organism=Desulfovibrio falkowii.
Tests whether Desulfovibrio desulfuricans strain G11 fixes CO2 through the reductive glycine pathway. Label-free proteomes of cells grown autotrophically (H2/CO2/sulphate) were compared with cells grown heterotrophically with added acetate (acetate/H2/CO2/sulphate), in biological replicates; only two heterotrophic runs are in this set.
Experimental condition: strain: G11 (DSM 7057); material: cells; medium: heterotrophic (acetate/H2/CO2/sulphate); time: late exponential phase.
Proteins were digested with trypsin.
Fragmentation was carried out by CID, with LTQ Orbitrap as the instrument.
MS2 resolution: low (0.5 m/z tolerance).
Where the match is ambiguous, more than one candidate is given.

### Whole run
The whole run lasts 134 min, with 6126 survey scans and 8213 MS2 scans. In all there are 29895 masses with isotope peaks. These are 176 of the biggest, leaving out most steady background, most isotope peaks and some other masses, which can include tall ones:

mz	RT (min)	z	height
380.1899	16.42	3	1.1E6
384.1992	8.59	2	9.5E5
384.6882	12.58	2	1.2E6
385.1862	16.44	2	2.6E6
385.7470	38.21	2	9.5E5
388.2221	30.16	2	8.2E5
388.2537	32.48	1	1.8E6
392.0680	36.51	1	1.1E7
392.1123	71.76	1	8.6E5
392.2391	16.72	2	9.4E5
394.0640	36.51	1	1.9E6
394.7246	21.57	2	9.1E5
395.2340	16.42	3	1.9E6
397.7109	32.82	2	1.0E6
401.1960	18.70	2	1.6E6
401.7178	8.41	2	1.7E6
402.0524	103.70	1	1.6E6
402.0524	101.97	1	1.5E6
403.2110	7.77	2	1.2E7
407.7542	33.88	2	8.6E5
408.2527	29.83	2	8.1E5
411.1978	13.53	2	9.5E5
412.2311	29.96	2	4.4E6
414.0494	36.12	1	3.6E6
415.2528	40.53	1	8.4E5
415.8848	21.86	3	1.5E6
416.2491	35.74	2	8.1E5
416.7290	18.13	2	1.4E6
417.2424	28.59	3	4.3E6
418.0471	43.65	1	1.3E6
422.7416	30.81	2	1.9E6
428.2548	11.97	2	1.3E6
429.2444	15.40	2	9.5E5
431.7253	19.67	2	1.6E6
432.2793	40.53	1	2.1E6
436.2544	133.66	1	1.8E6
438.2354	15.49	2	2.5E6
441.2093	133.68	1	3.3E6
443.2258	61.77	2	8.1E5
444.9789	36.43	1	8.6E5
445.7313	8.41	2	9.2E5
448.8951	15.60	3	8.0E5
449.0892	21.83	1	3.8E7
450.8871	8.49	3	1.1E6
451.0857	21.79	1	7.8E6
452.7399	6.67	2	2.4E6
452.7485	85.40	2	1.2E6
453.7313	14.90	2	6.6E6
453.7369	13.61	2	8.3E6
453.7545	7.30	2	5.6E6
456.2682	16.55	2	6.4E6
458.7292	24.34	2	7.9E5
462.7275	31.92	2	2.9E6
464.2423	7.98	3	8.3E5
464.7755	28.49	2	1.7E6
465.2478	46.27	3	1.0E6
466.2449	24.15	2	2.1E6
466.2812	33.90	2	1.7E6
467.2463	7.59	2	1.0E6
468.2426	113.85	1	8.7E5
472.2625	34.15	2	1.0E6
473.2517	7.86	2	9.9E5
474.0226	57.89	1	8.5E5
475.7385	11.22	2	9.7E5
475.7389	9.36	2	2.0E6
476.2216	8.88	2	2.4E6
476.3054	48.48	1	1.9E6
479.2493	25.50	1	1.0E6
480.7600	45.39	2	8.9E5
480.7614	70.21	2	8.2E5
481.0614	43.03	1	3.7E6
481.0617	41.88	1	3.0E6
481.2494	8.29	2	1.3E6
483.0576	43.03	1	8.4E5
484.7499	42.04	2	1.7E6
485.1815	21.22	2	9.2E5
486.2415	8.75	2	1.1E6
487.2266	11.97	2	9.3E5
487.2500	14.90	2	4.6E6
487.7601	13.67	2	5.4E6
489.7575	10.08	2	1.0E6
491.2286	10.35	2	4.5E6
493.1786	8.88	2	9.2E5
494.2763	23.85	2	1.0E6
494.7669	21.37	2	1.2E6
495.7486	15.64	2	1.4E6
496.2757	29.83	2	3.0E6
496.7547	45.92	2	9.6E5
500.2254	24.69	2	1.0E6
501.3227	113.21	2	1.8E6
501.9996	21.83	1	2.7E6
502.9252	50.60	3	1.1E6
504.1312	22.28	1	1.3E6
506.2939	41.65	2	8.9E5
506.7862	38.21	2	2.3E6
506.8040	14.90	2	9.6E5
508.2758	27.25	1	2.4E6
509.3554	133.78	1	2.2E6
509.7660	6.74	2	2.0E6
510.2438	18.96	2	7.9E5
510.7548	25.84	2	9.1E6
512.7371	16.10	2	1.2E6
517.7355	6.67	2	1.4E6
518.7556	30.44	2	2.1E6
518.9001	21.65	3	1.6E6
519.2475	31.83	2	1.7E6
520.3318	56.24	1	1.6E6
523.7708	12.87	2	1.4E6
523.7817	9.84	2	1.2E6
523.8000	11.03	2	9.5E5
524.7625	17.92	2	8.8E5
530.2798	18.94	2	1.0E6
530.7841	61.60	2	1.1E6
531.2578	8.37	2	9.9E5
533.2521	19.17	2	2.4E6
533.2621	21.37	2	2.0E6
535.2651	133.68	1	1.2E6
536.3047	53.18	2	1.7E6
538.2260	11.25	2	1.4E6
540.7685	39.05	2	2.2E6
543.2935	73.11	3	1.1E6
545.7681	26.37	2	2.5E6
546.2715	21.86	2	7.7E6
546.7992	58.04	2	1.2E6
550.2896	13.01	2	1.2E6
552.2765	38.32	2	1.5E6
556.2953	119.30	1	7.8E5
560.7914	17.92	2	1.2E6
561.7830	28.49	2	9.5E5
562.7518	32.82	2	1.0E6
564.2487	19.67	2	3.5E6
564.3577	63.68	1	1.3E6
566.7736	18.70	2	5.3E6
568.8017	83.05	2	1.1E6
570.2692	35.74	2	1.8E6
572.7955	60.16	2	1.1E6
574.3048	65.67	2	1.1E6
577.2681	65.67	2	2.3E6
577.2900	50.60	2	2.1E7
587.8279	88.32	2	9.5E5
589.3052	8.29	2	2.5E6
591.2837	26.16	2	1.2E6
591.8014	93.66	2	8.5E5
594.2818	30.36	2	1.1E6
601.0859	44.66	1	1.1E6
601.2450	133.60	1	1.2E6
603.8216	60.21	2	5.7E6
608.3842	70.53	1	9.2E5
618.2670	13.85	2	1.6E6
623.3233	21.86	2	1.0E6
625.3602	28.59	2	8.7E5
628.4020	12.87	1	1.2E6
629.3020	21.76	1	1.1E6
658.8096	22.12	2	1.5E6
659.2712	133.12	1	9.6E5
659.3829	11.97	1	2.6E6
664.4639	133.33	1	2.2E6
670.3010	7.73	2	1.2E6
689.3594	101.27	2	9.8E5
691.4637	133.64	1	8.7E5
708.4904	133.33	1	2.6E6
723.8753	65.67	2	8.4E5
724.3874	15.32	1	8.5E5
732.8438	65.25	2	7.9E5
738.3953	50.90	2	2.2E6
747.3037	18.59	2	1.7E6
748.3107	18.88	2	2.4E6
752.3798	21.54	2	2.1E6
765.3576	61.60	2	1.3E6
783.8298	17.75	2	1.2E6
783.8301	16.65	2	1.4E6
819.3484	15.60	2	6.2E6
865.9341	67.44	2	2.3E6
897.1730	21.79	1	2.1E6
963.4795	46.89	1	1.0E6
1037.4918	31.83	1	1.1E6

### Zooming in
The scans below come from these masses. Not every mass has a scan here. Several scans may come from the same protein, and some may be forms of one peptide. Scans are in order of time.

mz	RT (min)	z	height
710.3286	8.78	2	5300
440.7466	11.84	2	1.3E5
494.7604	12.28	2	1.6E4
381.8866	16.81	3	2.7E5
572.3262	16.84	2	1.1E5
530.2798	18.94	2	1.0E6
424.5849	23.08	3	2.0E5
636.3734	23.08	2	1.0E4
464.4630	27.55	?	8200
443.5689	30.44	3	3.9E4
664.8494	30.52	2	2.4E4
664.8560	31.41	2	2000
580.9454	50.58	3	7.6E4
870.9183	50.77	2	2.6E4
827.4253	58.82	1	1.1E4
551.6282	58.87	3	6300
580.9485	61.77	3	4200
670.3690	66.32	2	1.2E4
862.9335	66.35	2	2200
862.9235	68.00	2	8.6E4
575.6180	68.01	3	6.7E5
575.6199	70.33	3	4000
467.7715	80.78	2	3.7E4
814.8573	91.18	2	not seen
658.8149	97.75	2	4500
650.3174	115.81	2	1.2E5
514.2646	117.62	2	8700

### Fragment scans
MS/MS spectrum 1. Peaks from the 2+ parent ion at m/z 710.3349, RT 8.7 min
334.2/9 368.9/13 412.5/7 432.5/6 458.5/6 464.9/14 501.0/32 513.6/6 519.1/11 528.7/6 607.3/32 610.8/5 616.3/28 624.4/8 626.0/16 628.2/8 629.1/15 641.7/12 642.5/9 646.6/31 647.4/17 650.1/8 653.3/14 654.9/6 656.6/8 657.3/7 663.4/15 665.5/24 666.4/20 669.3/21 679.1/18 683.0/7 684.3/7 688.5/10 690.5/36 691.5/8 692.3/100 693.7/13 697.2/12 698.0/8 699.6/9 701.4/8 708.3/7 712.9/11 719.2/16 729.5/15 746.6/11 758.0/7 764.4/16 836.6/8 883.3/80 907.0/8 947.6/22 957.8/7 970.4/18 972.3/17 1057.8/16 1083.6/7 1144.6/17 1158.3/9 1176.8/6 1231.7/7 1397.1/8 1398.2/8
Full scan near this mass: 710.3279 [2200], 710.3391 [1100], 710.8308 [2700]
Suggested sequence: TSSSSSPSADTPAPK
Certainty: very high, 99%
Protein: Ribonuclease G (Defa_17440, A0ABQ0E9L2)
Labelled peaks: 412.5 y4 | 628.2 y6 | 699.6 y7 | 883.3 y9 | 970.4 y10 | 1144.6 y12 | 1231.7 y13 | 607.3 y13-H2O^2 | 519.1 b6-H2O | 616.3 b7-H2O or y13^2 | 701.4 p-H2O^2

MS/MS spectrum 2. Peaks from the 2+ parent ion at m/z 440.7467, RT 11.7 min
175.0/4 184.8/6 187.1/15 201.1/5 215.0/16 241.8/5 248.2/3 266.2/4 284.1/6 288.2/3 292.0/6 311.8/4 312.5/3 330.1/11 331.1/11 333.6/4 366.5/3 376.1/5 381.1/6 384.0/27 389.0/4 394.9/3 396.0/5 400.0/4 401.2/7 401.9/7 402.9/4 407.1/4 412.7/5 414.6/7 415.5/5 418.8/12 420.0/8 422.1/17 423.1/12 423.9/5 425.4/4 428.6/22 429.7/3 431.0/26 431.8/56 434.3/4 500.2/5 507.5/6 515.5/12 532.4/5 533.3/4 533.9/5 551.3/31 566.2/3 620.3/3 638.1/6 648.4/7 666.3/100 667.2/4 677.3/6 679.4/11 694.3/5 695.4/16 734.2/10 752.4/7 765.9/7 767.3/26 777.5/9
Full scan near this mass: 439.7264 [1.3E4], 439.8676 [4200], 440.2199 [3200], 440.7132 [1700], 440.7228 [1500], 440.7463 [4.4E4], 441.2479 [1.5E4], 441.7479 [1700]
Suggested sequence: ITDIGPHK
Certainty: very high, 99%
Protein: Dissimilatory-type sulfite reductase subunit beta (dsrB_1, A0ABQ0E8Y1)
Labelled peaks: 284.1 y2 | 381.1 y3 | 551.3 y5 | 666.3 y6 | 767.3 y7 | 215.0 b2 | 330.1 b3 | 500.2 b5 | 734.2 b7 | 187.1 a2 | 431.8 p-H2O^2 | 667.2 y6 M+1

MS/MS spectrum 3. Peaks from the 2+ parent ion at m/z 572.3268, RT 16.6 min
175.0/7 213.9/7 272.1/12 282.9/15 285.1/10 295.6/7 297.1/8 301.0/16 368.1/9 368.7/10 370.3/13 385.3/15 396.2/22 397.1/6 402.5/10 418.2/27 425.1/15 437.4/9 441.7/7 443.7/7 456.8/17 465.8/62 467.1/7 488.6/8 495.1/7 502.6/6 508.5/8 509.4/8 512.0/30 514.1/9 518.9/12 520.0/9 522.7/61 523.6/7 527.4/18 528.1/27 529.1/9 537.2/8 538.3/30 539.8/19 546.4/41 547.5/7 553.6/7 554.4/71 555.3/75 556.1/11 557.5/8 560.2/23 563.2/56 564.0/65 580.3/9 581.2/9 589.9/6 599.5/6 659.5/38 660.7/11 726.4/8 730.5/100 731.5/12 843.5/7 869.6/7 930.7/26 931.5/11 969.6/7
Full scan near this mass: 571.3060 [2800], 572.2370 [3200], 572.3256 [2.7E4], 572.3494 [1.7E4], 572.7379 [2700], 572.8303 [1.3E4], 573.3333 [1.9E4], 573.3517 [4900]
Suggested sequence: VNSIAIKNER
Certainty: very high, 99%
Protein: Dissimilatory-type sulfite reductase subunit beta (dsrB_1, A0ABQ0E8Y1)
Labelled peaks: 175.0 y1 | 418.2 y3 | 546.4 y4 | 659.5 y5 | 730.5 y6 | 843.5 y7 | 930.7 y8 | 465.8 y8^2 | 522.7 y9^2 | 301.0 b3 | 726.4 b7 | 969.6 b9 | 396.2 b4-H2O | 580.3 b6-H2O | 563.2 p-H2O^2 | 397.1 b4-H2O M+1 | 547.5 y4 M+1 | 660.7 y5 M+1 | 731.5 y6 M+1 | 931.5 y8 M+1

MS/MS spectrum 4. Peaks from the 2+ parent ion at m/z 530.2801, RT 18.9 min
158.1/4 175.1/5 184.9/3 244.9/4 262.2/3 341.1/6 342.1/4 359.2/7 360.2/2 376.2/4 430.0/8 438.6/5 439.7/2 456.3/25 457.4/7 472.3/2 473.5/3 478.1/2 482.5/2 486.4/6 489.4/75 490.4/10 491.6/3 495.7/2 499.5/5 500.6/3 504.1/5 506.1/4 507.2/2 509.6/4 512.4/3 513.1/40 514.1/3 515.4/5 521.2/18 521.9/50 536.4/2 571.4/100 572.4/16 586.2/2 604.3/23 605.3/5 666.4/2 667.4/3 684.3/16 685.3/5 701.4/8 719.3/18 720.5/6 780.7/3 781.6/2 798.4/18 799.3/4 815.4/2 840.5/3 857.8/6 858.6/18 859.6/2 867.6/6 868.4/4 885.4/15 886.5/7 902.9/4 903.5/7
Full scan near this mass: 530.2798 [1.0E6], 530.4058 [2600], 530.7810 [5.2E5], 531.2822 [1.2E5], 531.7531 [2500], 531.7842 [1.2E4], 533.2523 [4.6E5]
Suggested sequence: ALRDDLNSR
Certainty: very high, 99%
Protein: Dissimilatory-type sulfite reductase subunit beta (dsrB_1, A0ABQ0E8Y1)
Labelled peaks: 175.1 y1 | 262.2 y2 | 376.2 y3 | 489.4 y4 | 604.3 y5 | 719.3 y6 | 341.1 b3 | 456.3 b4 | 571.4 b5 | 684.3 b6 | 798.4 b7 | 885.4 b8 | 158.1 y1-NH3 | 359.2 y3-NH3 | 586.2 y5-H2O | 666.4 b6-H2O | 667.4 b6-NH3 | 521.2 p-H2O^2 | 457.4 b4 M+1 | 490.4 y4 M+1 | 572.4 b5 M+1 | 605.3 y5 M+1 | 685.3 b6 M+1 | 799.3 b7 M+1 | 886.5 b8 M+1

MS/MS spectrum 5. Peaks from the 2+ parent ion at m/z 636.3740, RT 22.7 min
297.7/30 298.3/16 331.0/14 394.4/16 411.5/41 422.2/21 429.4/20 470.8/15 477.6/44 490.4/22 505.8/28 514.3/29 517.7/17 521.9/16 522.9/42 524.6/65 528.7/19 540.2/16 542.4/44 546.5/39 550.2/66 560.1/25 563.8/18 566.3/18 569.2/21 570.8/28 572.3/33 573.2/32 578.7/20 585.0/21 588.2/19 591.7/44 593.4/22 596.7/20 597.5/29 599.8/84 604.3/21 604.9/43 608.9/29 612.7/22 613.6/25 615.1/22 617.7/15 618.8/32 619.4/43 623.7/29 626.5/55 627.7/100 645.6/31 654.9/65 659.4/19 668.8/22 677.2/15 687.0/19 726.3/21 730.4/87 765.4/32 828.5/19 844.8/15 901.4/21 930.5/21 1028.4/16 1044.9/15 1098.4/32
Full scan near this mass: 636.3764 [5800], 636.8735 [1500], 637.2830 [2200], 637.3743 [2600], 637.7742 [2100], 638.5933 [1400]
Relative to scan 3, the neutral mass is about 128.09 Da heavier. Recurring here: that scan's y4, y5, y6, y8 and y9^2. Moved by the same mass: scan 3's b3 to 429.4 (b4 here).
Suggested sequence: KVNSIAIKNER
Certainty: very high, 99%
Protein: Dissimilatory-type sulfite reductase subunit beta (dsrB_1, A0ABQ0E8Y1)
Labelled peaks: 546.5 y4 | 659.4 y5 | 730.4 y6 | 930.5 y8 | 1044.9 y9 | 522.9 y9^2 | 572.3 y10^2 | 429.4 b4 | 542.4 b5 | 613.6 b6 | 627.7 p-H2O^2

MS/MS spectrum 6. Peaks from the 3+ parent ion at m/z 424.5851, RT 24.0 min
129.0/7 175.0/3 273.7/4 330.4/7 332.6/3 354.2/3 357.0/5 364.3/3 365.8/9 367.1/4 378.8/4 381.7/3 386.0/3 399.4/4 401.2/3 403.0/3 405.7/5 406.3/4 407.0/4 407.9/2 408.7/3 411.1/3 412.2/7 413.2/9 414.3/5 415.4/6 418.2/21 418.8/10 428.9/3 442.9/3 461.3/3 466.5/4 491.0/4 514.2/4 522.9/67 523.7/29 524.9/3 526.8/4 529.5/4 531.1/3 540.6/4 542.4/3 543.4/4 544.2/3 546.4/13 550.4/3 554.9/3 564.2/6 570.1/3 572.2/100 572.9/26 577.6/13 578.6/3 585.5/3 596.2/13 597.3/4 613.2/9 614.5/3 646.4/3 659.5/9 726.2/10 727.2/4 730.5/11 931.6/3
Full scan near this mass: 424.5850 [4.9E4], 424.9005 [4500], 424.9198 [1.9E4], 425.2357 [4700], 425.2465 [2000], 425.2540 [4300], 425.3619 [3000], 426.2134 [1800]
Same neutral mass as scan 5, in a different charge state. The peaks in common include that scan's b5, b6, y4, y5, y6, y9^2 and y10^2.
Suggested sequence: KVNSIAIKNER
Certainty: very high, 99%
Protein: Dissimilatory-type sulfite reductase subunit beta (dsrB_1, A0ABQ0E8Y1)
Labelled peaks: 175.0 y1 | 418.2 y3 | 546.4 y4 | 659.5 y5 | 330.4 y5^2 | 730.5 y6 | 365.8 y6^2 | 522.9 y9^2 | 572.2 y10^2 | 542.4 b5 | 613.2 b6 | 726.2 b7 | 413.2 y7-H2O^2 | 412.2 b4-NH3 | 727.2 b7 M+1

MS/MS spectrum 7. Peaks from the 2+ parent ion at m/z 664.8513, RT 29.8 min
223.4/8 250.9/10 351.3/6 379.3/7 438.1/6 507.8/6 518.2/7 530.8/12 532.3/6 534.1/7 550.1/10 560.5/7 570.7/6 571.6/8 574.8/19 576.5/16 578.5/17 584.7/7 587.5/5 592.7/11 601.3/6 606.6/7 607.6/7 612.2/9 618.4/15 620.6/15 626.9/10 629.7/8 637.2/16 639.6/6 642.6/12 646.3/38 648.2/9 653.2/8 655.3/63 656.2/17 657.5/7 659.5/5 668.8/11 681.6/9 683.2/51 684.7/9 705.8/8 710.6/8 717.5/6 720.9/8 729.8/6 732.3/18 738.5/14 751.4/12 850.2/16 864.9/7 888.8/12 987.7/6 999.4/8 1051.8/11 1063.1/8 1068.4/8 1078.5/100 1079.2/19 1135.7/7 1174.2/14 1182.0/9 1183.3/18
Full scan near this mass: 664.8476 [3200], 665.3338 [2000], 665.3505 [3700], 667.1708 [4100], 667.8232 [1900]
Suggested sequence: HIVEVYAANANK
Certainty: high, 90%
Protein: Dissimilatory-type sulfite reductase subunit beta (dsrB_1, A0ABQ0E8Y1)
Labelled peaks: 751.4 y7 | 850.2 y8 | 1078.5 y10 | 250.9 b2 | 578.5 b5 | 1068.4 b10 | 560.5 b5-H2O

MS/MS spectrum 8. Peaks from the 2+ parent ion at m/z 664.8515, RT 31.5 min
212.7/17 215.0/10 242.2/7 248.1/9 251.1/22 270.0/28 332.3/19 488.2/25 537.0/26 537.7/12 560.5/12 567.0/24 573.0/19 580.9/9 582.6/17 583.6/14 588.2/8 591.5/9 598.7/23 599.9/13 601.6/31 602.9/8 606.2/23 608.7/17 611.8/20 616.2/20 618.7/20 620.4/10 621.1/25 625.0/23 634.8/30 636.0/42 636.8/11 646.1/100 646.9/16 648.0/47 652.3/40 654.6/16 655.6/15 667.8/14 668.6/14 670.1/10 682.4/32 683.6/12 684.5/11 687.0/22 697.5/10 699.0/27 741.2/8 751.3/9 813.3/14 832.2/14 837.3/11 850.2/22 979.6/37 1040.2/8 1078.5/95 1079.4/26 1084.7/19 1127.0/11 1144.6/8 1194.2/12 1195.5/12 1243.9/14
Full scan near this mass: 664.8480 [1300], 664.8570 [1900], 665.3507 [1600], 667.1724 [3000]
The same precursor as scan 7, but 2 min later. Shared peaks include that scan's b2, y7 and y10.
Suggested sequence: HIVEVYAANANK
Certainty: very high, 99%
Protein: Dissimilatory-type sulfite reductase subunit beta (dsrB_1, A0ABQ0E8Y1)
Labelled peaks: 588.2 y6 | 751.3 y7 | 979.6 y9 | 1078.5 y10 | 251.1 b2 | 741.2 b6 | 332.3 y3 or b3-H2O | 1079.4 y10 M+1

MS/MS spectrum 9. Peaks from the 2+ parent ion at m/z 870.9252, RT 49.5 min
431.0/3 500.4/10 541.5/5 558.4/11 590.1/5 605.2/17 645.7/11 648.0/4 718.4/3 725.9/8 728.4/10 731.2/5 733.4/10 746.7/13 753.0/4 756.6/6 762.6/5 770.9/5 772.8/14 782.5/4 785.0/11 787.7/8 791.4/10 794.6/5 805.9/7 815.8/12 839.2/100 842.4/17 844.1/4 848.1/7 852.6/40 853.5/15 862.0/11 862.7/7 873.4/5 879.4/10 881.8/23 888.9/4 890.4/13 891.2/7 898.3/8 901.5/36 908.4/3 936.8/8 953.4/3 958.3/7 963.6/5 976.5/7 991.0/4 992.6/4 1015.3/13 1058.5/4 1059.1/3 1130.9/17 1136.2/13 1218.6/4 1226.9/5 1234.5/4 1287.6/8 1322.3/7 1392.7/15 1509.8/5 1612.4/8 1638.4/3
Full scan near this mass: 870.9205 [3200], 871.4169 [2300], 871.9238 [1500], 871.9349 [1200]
Suggested sequence: AFISSGYNPAKPM[Oxidation]EGR
Certainty: high, 90%
Protein: Dissimilatory-type sulfite reductase subunit beta (dsrB_1, A0ABQ0E8Y1)
Labelled peaks: 605.2 y5 | 733.4 y6 | 901.5 y8 | 1015.3 y9 | 1509.8 b14 | 1218.6 y11-NH3 | 1392.7 y13-NH3 | 862.0 p-H2O^2

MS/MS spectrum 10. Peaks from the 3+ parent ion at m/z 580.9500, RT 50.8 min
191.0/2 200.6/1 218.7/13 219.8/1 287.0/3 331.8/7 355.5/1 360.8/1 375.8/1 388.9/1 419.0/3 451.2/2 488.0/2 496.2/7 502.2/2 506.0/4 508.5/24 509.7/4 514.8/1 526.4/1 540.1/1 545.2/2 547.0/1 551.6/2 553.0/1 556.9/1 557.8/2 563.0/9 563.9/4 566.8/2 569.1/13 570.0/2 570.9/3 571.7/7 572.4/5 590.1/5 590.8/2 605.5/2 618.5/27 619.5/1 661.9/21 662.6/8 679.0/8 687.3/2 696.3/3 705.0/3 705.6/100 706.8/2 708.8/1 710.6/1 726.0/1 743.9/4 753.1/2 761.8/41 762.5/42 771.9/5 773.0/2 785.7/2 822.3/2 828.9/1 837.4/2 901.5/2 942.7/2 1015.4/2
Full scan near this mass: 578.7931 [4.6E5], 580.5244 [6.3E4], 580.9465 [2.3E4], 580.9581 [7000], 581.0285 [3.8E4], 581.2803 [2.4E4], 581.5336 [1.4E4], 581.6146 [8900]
Suggested sequence: AFISSGYNPAKPM[Oxidation]EGR
Certainty: high, 95%
Protein: Dissimilatory-type sulfite reductase subunit beta (dsrB_1, A0ABQ0E8Y1)
Labelled peaks: 451.2 y8^2 | 618.5 y11^2 | 661.9 y12^2 | 705.6 y13^2 | 761.8 y14^2 | 218.7 b2 | 331.8 b3 | 419.0 b4 | 506.0 b5 | 563.0 b6 | 569.1 b11^2 | 191.0 a2 | 508.5 y9^2 or y14^3 | 563.9 b6 M+1

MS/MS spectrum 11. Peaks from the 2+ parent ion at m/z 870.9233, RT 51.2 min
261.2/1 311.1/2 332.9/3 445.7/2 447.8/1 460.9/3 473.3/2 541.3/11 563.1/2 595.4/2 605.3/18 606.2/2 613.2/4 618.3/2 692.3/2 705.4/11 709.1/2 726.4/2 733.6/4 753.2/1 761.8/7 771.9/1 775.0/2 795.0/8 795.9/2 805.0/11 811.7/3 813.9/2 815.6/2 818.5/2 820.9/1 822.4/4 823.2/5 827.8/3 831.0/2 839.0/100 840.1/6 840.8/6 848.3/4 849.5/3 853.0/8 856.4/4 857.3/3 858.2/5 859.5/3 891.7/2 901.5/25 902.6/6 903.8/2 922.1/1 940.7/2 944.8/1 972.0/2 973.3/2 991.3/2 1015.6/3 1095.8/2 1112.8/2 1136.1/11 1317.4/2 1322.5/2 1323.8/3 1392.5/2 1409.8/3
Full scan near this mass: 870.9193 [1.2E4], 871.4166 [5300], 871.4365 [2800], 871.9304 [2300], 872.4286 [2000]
The same precursor as scan 9, but 2 min later. The peaks in common include scan 9's y5, y6, y8 and y9.
Suggested sequence: AFISSGYNPAKPM[Oxidation]EGR
Certainty: very high, 98%
Protein: Dissimilatory-type sulfite reductase subunit beta (dsrB_1, A0ABQ0E8Y1)
Labelled peaks: 605.3 y5 | 733.6 y6 | 901.5 y8 | 1015.6 y9 | 1409.8 y13 | 705.4 y13^2 | 726.4 b7 | 822.4 b8-H2O | 606.2 y5 M+1 | 902.6 y8 M+1

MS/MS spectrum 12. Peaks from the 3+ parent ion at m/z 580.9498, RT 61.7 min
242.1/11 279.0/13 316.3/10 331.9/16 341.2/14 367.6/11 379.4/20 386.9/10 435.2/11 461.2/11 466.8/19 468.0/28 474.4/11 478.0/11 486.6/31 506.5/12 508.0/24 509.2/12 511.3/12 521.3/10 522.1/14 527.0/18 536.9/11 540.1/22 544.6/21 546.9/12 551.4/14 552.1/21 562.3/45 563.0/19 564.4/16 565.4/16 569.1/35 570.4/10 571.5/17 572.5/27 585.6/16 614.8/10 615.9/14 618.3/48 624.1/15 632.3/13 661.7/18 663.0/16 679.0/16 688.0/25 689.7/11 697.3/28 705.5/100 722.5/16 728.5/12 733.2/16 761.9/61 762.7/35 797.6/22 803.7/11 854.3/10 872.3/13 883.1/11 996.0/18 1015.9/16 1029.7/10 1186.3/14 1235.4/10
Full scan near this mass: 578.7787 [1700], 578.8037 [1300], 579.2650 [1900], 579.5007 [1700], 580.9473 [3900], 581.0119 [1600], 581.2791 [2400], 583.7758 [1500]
Same precursor as scan 10, but 11 min later. Recurring here: scan 10's b3, b6, b11^2, y11^2, y12^2, y13^2 and y14^2.
Suggested sequence: AFISSGYNPAKPM[Oxidation]EGR
Certainty: very high, 98%
Protein: Dissimilatory-type sulfite reductase subunit beta (dsrB_1, A0ABQ0E8Y1)
Labelled peaks: 733.2 y6 | 1235.4 y11 | 618.3 y11^2 | 661.7 y12^2 | 705.5 y13^2 | 761.9 y14^2 | 331.9 b3 | 563.0 b6 | 569.1 b11^2 | 508.0 y4 or y9^2

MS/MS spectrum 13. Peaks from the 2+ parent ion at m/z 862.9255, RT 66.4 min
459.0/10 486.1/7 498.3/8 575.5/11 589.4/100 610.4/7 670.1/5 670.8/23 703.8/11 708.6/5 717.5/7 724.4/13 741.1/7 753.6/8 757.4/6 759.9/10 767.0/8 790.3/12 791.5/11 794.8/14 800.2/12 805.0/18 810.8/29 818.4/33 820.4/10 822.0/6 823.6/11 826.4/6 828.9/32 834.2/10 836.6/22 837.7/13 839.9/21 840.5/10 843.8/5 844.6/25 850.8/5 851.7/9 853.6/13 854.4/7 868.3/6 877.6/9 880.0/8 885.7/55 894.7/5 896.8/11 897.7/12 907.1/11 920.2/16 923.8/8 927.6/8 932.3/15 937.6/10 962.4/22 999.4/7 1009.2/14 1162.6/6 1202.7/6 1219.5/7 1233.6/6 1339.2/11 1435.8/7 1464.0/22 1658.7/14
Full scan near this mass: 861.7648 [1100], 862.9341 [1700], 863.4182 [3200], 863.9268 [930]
Against scan 12, this peptide measures about 15.99 Da lighter. Shifted by that mass, divided by the ion's charge: scan 12's y6 to 717.5, y11 to 1219.5, y11^2 to 610.4.
Suggested sequence: AFISSGYNPAKPMEGR
Certainty: very high, 99%
Protein: Dissimilatory-type sulfite reductase subunit beta (dsrB_1, A0ABQ0E8Y1)
Labelled peaks: 589.4 y5 | 717.5 y6 | 885.7 y8 | 999.4 y9 | 1162.6 y10 | 1219.5 y11 | 610.4 y11^2 | 840.5 b8 | 937.6 b9 | 1233.6 b12 | 1202.7 y11-NH3 | 818.4 y15-H2O^2 | 708.6 b7-H2O

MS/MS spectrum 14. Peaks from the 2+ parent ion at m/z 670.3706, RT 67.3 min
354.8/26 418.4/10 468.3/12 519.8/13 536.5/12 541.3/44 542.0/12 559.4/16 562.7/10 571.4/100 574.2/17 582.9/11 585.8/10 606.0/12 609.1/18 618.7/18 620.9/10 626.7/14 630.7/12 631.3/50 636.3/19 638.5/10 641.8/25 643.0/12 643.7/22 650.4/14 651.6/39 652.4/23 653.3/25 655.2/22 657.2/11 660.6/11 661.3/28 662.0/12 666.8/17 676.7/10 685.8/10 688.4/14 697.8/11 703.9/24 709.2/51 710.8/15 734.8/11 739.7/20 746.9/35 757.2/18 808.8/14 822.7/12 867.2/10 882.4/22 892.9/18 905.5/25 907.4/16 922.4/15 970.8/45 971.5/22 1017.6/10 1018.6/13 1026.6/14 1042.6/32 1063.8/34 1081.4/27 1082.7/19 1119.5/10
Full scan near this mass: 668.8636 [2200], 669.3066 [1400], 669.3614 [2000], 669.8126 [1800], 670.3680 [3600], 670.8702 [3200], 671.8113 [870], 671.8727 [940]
Suggested sequence: VVVGYIPNEPPR
Certainty: very high, 99%
Protein: Dissimilatory-type sulfite reductase subunit beta (dsrB_1, A0ABQ0E8Y1)
Labelled peaks: 709.2 y6 | 1042.6 y9 | 571.4 y10^2 | 620.9 y11^2 | 631.3 b6 | 971.5 b9 | 661.3 p-H2O^2

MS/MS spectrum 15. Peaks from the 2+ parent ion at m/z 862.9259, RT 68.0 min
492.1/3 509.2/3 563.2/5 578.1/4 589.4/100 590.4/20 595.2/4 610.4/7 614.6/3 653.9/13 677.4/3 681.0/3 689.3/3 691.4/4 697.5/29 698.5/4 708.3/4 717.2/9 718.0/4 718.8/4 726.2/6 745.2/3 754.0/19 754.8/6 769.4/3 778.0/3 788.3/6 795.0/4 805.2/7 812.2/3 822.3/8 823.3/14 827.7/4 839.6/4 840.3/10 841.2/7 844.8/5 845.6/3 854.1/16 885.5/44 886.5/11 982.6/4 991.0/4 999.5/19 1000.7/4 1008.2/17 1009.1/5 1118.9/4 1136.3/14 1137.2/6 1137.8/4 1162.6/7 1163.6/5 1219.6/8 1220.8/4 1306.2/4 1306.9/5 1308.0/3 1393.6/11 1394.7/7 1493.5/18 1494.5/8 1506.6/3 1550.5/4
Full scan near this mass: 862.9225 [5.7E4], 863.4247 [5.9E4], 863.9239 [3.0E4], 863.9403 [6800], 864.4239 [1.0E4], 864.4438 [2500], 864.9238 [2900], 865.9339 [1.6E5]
Same precursor as scan 13, but 2 min later. Shared peaks include that scan's b8, y5, y6, y8, y9, y10 and y11.
Suggested sequence: AFISSGYNPAKPMEGR
Certainty: very high, 99%
Protein: Dissimilatory-type sulfite reductase subunit beta (dsrB_1, A0ABQ0E8Y1)
Labelled peaks: 492.1 y4 | 589.4 y5 | 717.2 y6 | 788.3 y7 | 885.5 y8 | 999.5 y9 | 1162.6 y10 | 1219.6 y11 | 653.9 y12^2 | 1393.6 y13 | 697.5 y13^2 | 1506.6 y14 | 754.0 y14^2 | 563.2 b6 | 726.2 b7 | 840.3 b8 | 1008.2 b10 | 1136.3 b11 | 1493.5 b14 | 708.3 b7-H2O | 822.3 b8-H2O | 823.3 b8-NH3 | 854.1 p-H2O^2 | 590.4 y5 M+1 | 718.0 y6 M+1 | 841.2 b8 M+1 | 886.5 y8 M+1 | 1009.1 b10 M+1 | 1137.2 b11 M+1 | 1163.6 y10 M+1 | 1220.8 y11 M+1 | 1394.7 y13 M+1 | 1494.5 b14 M+1

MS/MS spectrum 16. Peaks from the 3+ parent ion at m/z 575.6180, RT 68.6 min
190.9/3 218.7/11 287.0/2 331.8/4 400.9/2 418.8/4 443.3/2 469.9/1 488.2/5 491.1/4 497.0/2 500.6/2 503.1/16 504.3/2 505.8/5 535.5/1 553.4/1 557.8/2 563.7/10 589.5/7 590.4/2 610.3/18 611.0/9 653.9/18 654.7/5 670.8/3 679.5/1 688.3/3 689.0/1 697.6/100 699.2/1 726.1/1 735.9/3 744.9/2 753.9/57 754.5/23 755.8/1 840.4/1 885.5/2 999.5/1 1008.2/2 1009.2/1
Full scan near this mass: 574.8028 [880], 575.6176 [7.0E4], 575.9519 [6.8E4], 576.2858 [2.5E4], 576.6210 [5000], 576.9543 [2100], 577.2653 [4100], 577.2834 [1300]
The same neutral mass as scan 15, in a different charge state. Recurring here: that scan's y12^2, y13^2 and y14^2.
Suggested sequence: AFISSGYNPAKPMEGR
Certainty: very high, 99%
Protein: Dissimilatory-type sulfite reductase subunit beta (dsrB_1, A0ABQ0E8Y1)
Labelled peaks: 443.3 y8^2 | 610.3 y11^2 | 653.9 y12^2 | 697.6 y13^2 | 753.9 y14^2 | 503.1 y14^3 | 218.7 b2 | 331.8 b3 | 418.8 b4 | 505.8 b5 | 491.1 y9-H2O^2 | 190.9 a2

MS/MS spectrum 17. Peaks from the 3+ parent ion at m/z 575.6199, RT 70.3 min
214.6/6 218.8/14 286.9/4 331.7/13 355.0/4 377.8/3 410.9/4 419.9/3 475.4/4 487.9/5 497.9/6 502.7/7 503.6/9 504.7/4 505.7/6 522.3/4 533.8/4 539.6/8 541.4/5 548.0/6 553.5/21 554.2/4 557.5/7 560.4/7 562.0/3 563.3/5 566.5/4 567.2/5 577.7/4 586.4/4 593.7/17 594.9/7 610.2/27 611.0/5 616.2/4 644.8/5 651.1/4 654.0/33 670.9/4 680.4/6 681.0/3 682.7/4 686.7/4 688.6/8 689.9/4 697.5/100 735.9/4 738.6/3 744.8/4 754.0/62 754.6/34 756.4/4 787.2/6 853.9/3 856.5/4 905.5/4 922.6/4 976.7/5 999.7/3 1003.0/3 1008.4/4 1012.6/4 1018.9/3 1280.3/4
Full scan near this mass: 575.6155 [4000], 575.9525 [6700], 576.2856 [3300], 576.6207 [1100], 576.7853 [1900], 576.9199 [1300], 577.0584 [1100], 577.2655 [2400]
Same neutral mass as scan 15, at another charge, but 2 min later. Shared peaks include that scan's b10, y12^2, y13^2 and y14^2.
Suggested sequence: AFISSGYNPAKPMEGR
Certainty: very high, 99%
Protein: Dissimilatory-type sulfite reductase subunit beta (dsrB_1, A0ABQ0E8Y1)
Labelled peaks: 610.2 y11^2 | 654.0 y12^2 | 697.5 y13^2 | 754.0 y14^2 | 218.8 b2 | 331.7 b3 | 1008.4 b10 | 682.7 b13^2 | 688.6 y13-NH3^2 or y13-H2O^2

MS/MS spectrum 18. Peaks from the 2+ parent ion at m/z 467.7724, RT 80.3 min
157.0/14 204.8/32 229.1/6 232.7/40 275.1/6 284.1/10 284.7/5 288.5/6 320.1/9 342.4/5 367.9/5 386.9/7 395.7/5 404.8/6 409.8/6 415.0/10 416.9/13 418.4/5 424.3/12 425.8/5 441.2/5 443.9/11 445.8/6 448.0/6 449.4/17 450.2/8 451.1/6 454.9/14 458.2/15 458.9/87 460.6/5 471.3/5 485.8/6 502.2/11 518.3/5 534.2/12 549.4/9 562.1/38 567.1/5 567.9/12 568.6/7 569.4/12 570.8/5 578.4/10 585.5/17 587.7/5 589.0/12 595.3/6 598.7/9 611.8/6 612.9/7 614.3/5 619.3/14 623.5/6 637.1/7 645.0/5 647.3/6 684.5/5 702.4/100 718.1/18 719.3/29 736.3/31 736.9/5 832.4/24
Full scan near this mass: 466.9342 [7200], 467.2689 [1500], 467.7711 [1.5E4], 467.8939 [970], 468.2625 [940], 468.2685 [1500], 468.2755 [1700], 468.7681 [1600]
Suggested sequence: TMSITLIR
Certainty: very high, 98%
Protein: Dissimilatory-type sulfite reductase subunit beta (dsrB_1, A0ABQ0E8Y1)
Labelled peaks: 502.2 y4 | 702.4 y6 | 232.7 b2 | 320.1 b3 | 534.2 b5 | 647.3 b6 | 157.0 y1-H2O | 684.5 y6-H2O | 415.0 b4-H2O | 204.8 a2 | 619.3 a6 | 458.9 p-H2O^2

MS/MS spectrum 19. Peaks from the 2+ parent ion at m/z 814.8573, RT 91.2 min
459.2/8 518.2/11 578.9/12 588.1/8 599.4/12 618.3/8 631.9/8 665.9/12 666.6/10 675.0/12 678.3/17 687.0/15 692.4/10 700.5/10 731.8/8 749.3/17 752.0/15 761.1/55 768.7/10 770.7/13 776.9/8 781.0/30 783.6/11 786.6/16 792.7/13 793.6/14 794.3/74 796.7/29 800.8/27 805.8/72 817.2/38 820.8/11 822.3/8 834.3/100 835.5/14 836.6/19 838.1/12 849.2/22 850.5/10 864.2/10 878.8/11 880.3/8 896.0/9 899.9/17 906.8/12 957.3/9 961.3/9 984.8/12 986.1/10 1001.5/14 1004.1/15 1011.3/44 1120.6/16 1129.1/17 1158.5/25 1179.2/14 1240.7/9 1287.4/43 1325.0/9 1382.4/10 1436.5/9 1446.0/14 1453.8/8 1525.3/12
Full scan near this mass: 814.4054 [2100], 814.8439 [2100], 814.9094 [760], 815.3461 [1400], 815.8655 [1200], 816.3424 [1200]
Suggested sequence: NNIEFMVDSEDGMK
Certainty: high, 90%
Protein: Dissimilatory-type sulfite reductase subunit beta (dsrB_1, A0ABQ0E8Y1)
Labelled peaks: 880.3 y8 | 1011.3 y9 | 1158.5 y10 | 1287.4 y11 | 618.3 b5 | 749.3 b6 | 805.8 p-H2O^2

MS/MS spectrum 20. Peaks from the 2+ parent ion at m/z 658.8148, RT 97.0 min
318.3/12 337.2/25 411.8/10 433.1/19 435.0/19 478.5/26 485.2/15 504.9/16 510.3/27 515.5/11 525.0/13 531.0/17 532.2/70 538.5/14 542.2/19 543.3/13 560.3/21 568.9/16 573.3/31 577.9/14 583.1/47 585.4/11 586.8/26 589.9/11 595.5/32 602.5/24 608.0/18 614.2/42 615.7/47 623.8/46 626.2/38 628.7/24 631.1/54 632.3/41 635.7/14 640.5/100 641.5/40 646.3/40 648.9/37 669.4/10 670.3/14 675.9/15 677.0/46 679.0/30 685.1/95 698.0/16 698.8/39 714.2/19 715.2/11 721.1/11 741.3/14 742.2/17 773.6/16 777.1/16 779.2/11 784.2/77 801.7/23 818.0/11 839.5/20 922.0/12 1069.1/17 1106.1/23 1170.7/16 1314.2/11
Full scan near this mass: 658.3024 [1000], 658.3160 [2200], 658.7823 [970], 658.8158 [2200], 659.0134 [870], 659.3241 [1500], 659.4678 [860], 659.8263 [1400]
Suggested sequence: AVM[Oxidation]DVVFEDFK picked at isotope +1
Certainty: very high, 99%
Protein: Dissimilatory-type sulfite reductase subunit beta (dsrB_1, A0ABQ0E8Y1)
Labelled peaks: 685.1 y5 | 784.2 y6 | 573.3 y9^2 | 433.1 b4 | 532.2 b5 | 631.1 b6 | 648.9 p-H2O^2

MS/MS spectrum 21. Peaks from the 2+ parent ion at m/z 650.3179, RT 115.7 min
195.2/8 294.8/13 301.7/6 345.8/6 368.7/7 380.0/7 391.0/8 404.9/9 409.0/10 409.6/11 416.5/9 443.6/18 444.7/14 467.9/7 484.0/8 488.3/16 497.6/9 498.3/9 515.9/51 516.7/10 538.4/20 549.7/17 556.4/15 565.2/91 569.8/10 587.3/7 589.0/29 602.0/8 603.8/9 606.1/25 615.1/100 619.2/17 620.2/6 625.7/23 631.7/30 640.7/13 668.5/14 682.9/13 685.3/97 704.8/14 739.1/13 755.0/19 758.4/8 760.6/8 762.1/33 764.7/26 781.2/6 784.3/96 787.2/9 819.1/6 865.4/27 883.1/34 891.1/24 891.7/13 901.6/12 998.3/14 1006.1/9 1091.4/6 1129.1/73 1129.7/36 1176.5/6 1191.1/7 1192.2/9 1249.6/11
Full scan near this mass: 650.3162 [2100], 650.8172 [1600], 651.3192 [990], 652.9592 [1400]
Suggested sequence: AVMDVVFEDFK
Certainty: very high, 99%
Protein: Dissimilatory-type sulfite reductase subunit beta (dsrB_1, A0ABQ0E8Y1)
Labelled peaks: 409.0 y3 | 685.3 y5 | 784.3 y6 | 883.1 y7 | 998.3 y8 | 1129.1 y9 | 565.2 y9^2 | 301.7 b3 | 515.9 b5 | 615.1 b6 | 762.1 b7 | 891.1 b8 | 1006.1 b9 | 391.0 y3-H2O | 587.3 a6

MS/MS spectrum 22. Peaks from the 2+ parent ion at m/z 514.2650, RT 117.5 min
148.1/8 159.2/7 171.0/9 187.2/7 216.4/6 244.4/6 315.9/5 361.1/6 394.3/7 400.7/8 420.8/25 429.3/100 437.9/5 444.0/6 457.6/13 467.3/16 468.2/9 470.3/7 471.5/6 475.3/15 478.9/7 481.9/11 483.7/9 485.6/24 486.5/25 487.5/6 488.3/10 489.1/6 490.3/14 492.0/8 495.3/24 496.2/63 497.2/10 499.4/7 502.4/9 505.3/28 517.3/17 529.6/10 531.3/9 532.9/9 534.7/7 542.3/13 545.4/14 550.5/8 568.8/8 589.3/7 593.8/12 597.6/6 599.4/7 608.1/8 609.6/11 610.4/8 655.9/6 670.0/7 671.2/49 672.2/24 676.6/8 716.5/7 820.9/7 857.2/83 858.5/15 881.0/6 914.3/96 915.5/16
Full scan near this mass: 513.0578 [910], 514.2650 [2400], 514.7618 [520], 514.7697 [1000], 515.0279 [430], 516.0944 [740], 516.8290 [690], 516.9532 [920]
Suggested sequence: IGWETFFK
Certainty: high, 95%
Protein: Dissimilatory-type sulfite reductase subunit beta (dsrB_1, A0ABQ0E8Y1)
Labelled peaks: 542.3 y4 | 671.2 y5 | 857.2 y6 | 429.3 y6^2 | 914.3 y7 | 457.6 y7^2 | 171.0 b2 | 505.3 p-H2O^2 | 159.2 imm. W | 672.2 y5 M+1 | 915.5 y7 M+1

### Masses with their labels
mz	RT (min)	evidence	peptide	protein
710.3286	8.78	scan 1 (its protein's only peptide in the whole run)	TSSSSSPSADTPAPK	Ribonuclease G (A0ABQ0E9L2) (rests on one peptide)
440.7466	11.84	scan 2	ITDIGPHK	Dissimilatory-type sulfite reductase subunit beta (A0ABQ0E8Y1)
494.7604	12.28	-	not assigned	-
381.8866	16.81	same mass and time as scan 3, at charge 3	VNSIAIKNER	Dissimilatory-type sulfite reductase subunit beta (A0ABQ0E8Y1)
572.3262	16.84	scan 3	VNSIAIKNER	Dissimilatory-type sulfite reductase subunit beta (A0ABQ0E8Y1)
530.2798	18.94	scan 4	ALRDDLNSR	Dissimilatory-type sulfite reductase subunit beta (A0ABQ0E8Y1)
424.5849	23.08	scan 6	KVNSIAIKNER	Dissimilatory-type sulfite reductase subunit beta (A0ABQ0E8Y1)
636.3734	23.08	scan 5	KVNSIAIKNER	Dissimilatory-type sulfite reductase subunit beta (A0ABQ0E8Y1)
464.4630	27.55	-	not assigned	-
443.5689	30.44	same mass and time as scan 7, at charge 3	HIVEVYAANANK	Dissimilatory-type sulfite reductase subunit beta (A0ABQ0E8Y1)
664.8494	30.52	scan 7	HIVEVYAANANK	Dissimilatory-type sulfite reductase subunit beta (A0ABQ0E8Y1)
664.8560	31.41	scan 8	HIVEVYAANANK	Dissimilatory-type sulfite reductase subunit beta (A0ABQ0E8Y1)
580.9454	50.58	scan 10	AFISSGYNPAKPM[Oxidation]EGR	Dissimilatory-type sulfite reductase subunit beta (A0ABQ0E8Y1)
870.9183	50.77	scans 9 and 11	AFISSGYNPAKPM[Oxidation]EGR	Dissimilatory-type sulfite reductase subunit beta (A0ABQ0E8Y1)
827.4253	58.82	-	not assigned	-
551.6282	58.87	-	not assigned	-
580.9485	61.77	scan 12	AFISSGYNPAKPM[Oxidation]EGR	Dissimilatory-type sulfite reductase subunit beta (A0ABQ0E8Y1)
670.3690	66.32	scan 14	VVVGYIPNEPPR	Dissimilatory-type sulfite reductase subunit beta (A0ABQ0E8Y1)
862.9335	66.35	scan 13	AFISSGYNPAKPMEGR	Dissimilatory-type sulfite reductase subunit beta (A0ABQ0E8Y1)
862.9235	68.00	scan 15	AFISSGYNPAKPMEGR	Dissimilatory-type sulfite reductase subunit beta (A0ABQ0E8Y1)
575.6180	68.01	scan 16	AFISSGYNPAKPMEGR	Dissimilatory-type sulfite reductase subunit beta (A0ABQ0E8Y1)
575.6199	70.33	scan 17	AFISSGYNPAKPMEGR	Dissimilatory-type sulfite reductase subunit beta (A0ABQ0E8Y1)
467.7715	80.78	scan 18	TMSITLIR	Dissimilatory-type sulfite reductase subunit beta (A0ABQ0E8Y1)
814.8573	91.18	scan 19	NNIEFMVDSEDGMK	Dissimilatory-type sulfite reductase subunit beta (A0ABQ0E8Y1)
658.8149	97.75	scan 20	AVM[Oxidation]DVVFEDFK picked at isotope +1	Dissimilatory-type sulfite reductase subunit beta (A0ABQ0E8Y1)
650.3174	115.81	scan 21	AVMDVVFEDFK	Dissimilatory-type sulfite reductase subunit beta (A0ABQ0E8Y1)
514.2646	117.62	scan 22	IGWETFFK	Dissimilatory-type sulfite reductase subunit beta (A0ABQ0E8Y1)

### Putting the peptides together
- Scans 2, 3, 4, 5, 6, 7, 8, 9, 10, 11, 12, 13, 14, 15, 16, 17, 18, 19, 20, 21 and 22: 11 peptides of Dissimilatory-type sulfite reductase subunit beta (dsrB_1, A0ABQ0E8Y1). These scans cover residues 2-25, 72-79, 99-121, 164-174, 247-257, 301-312, 322-333 and 344-351 of its 381 residues.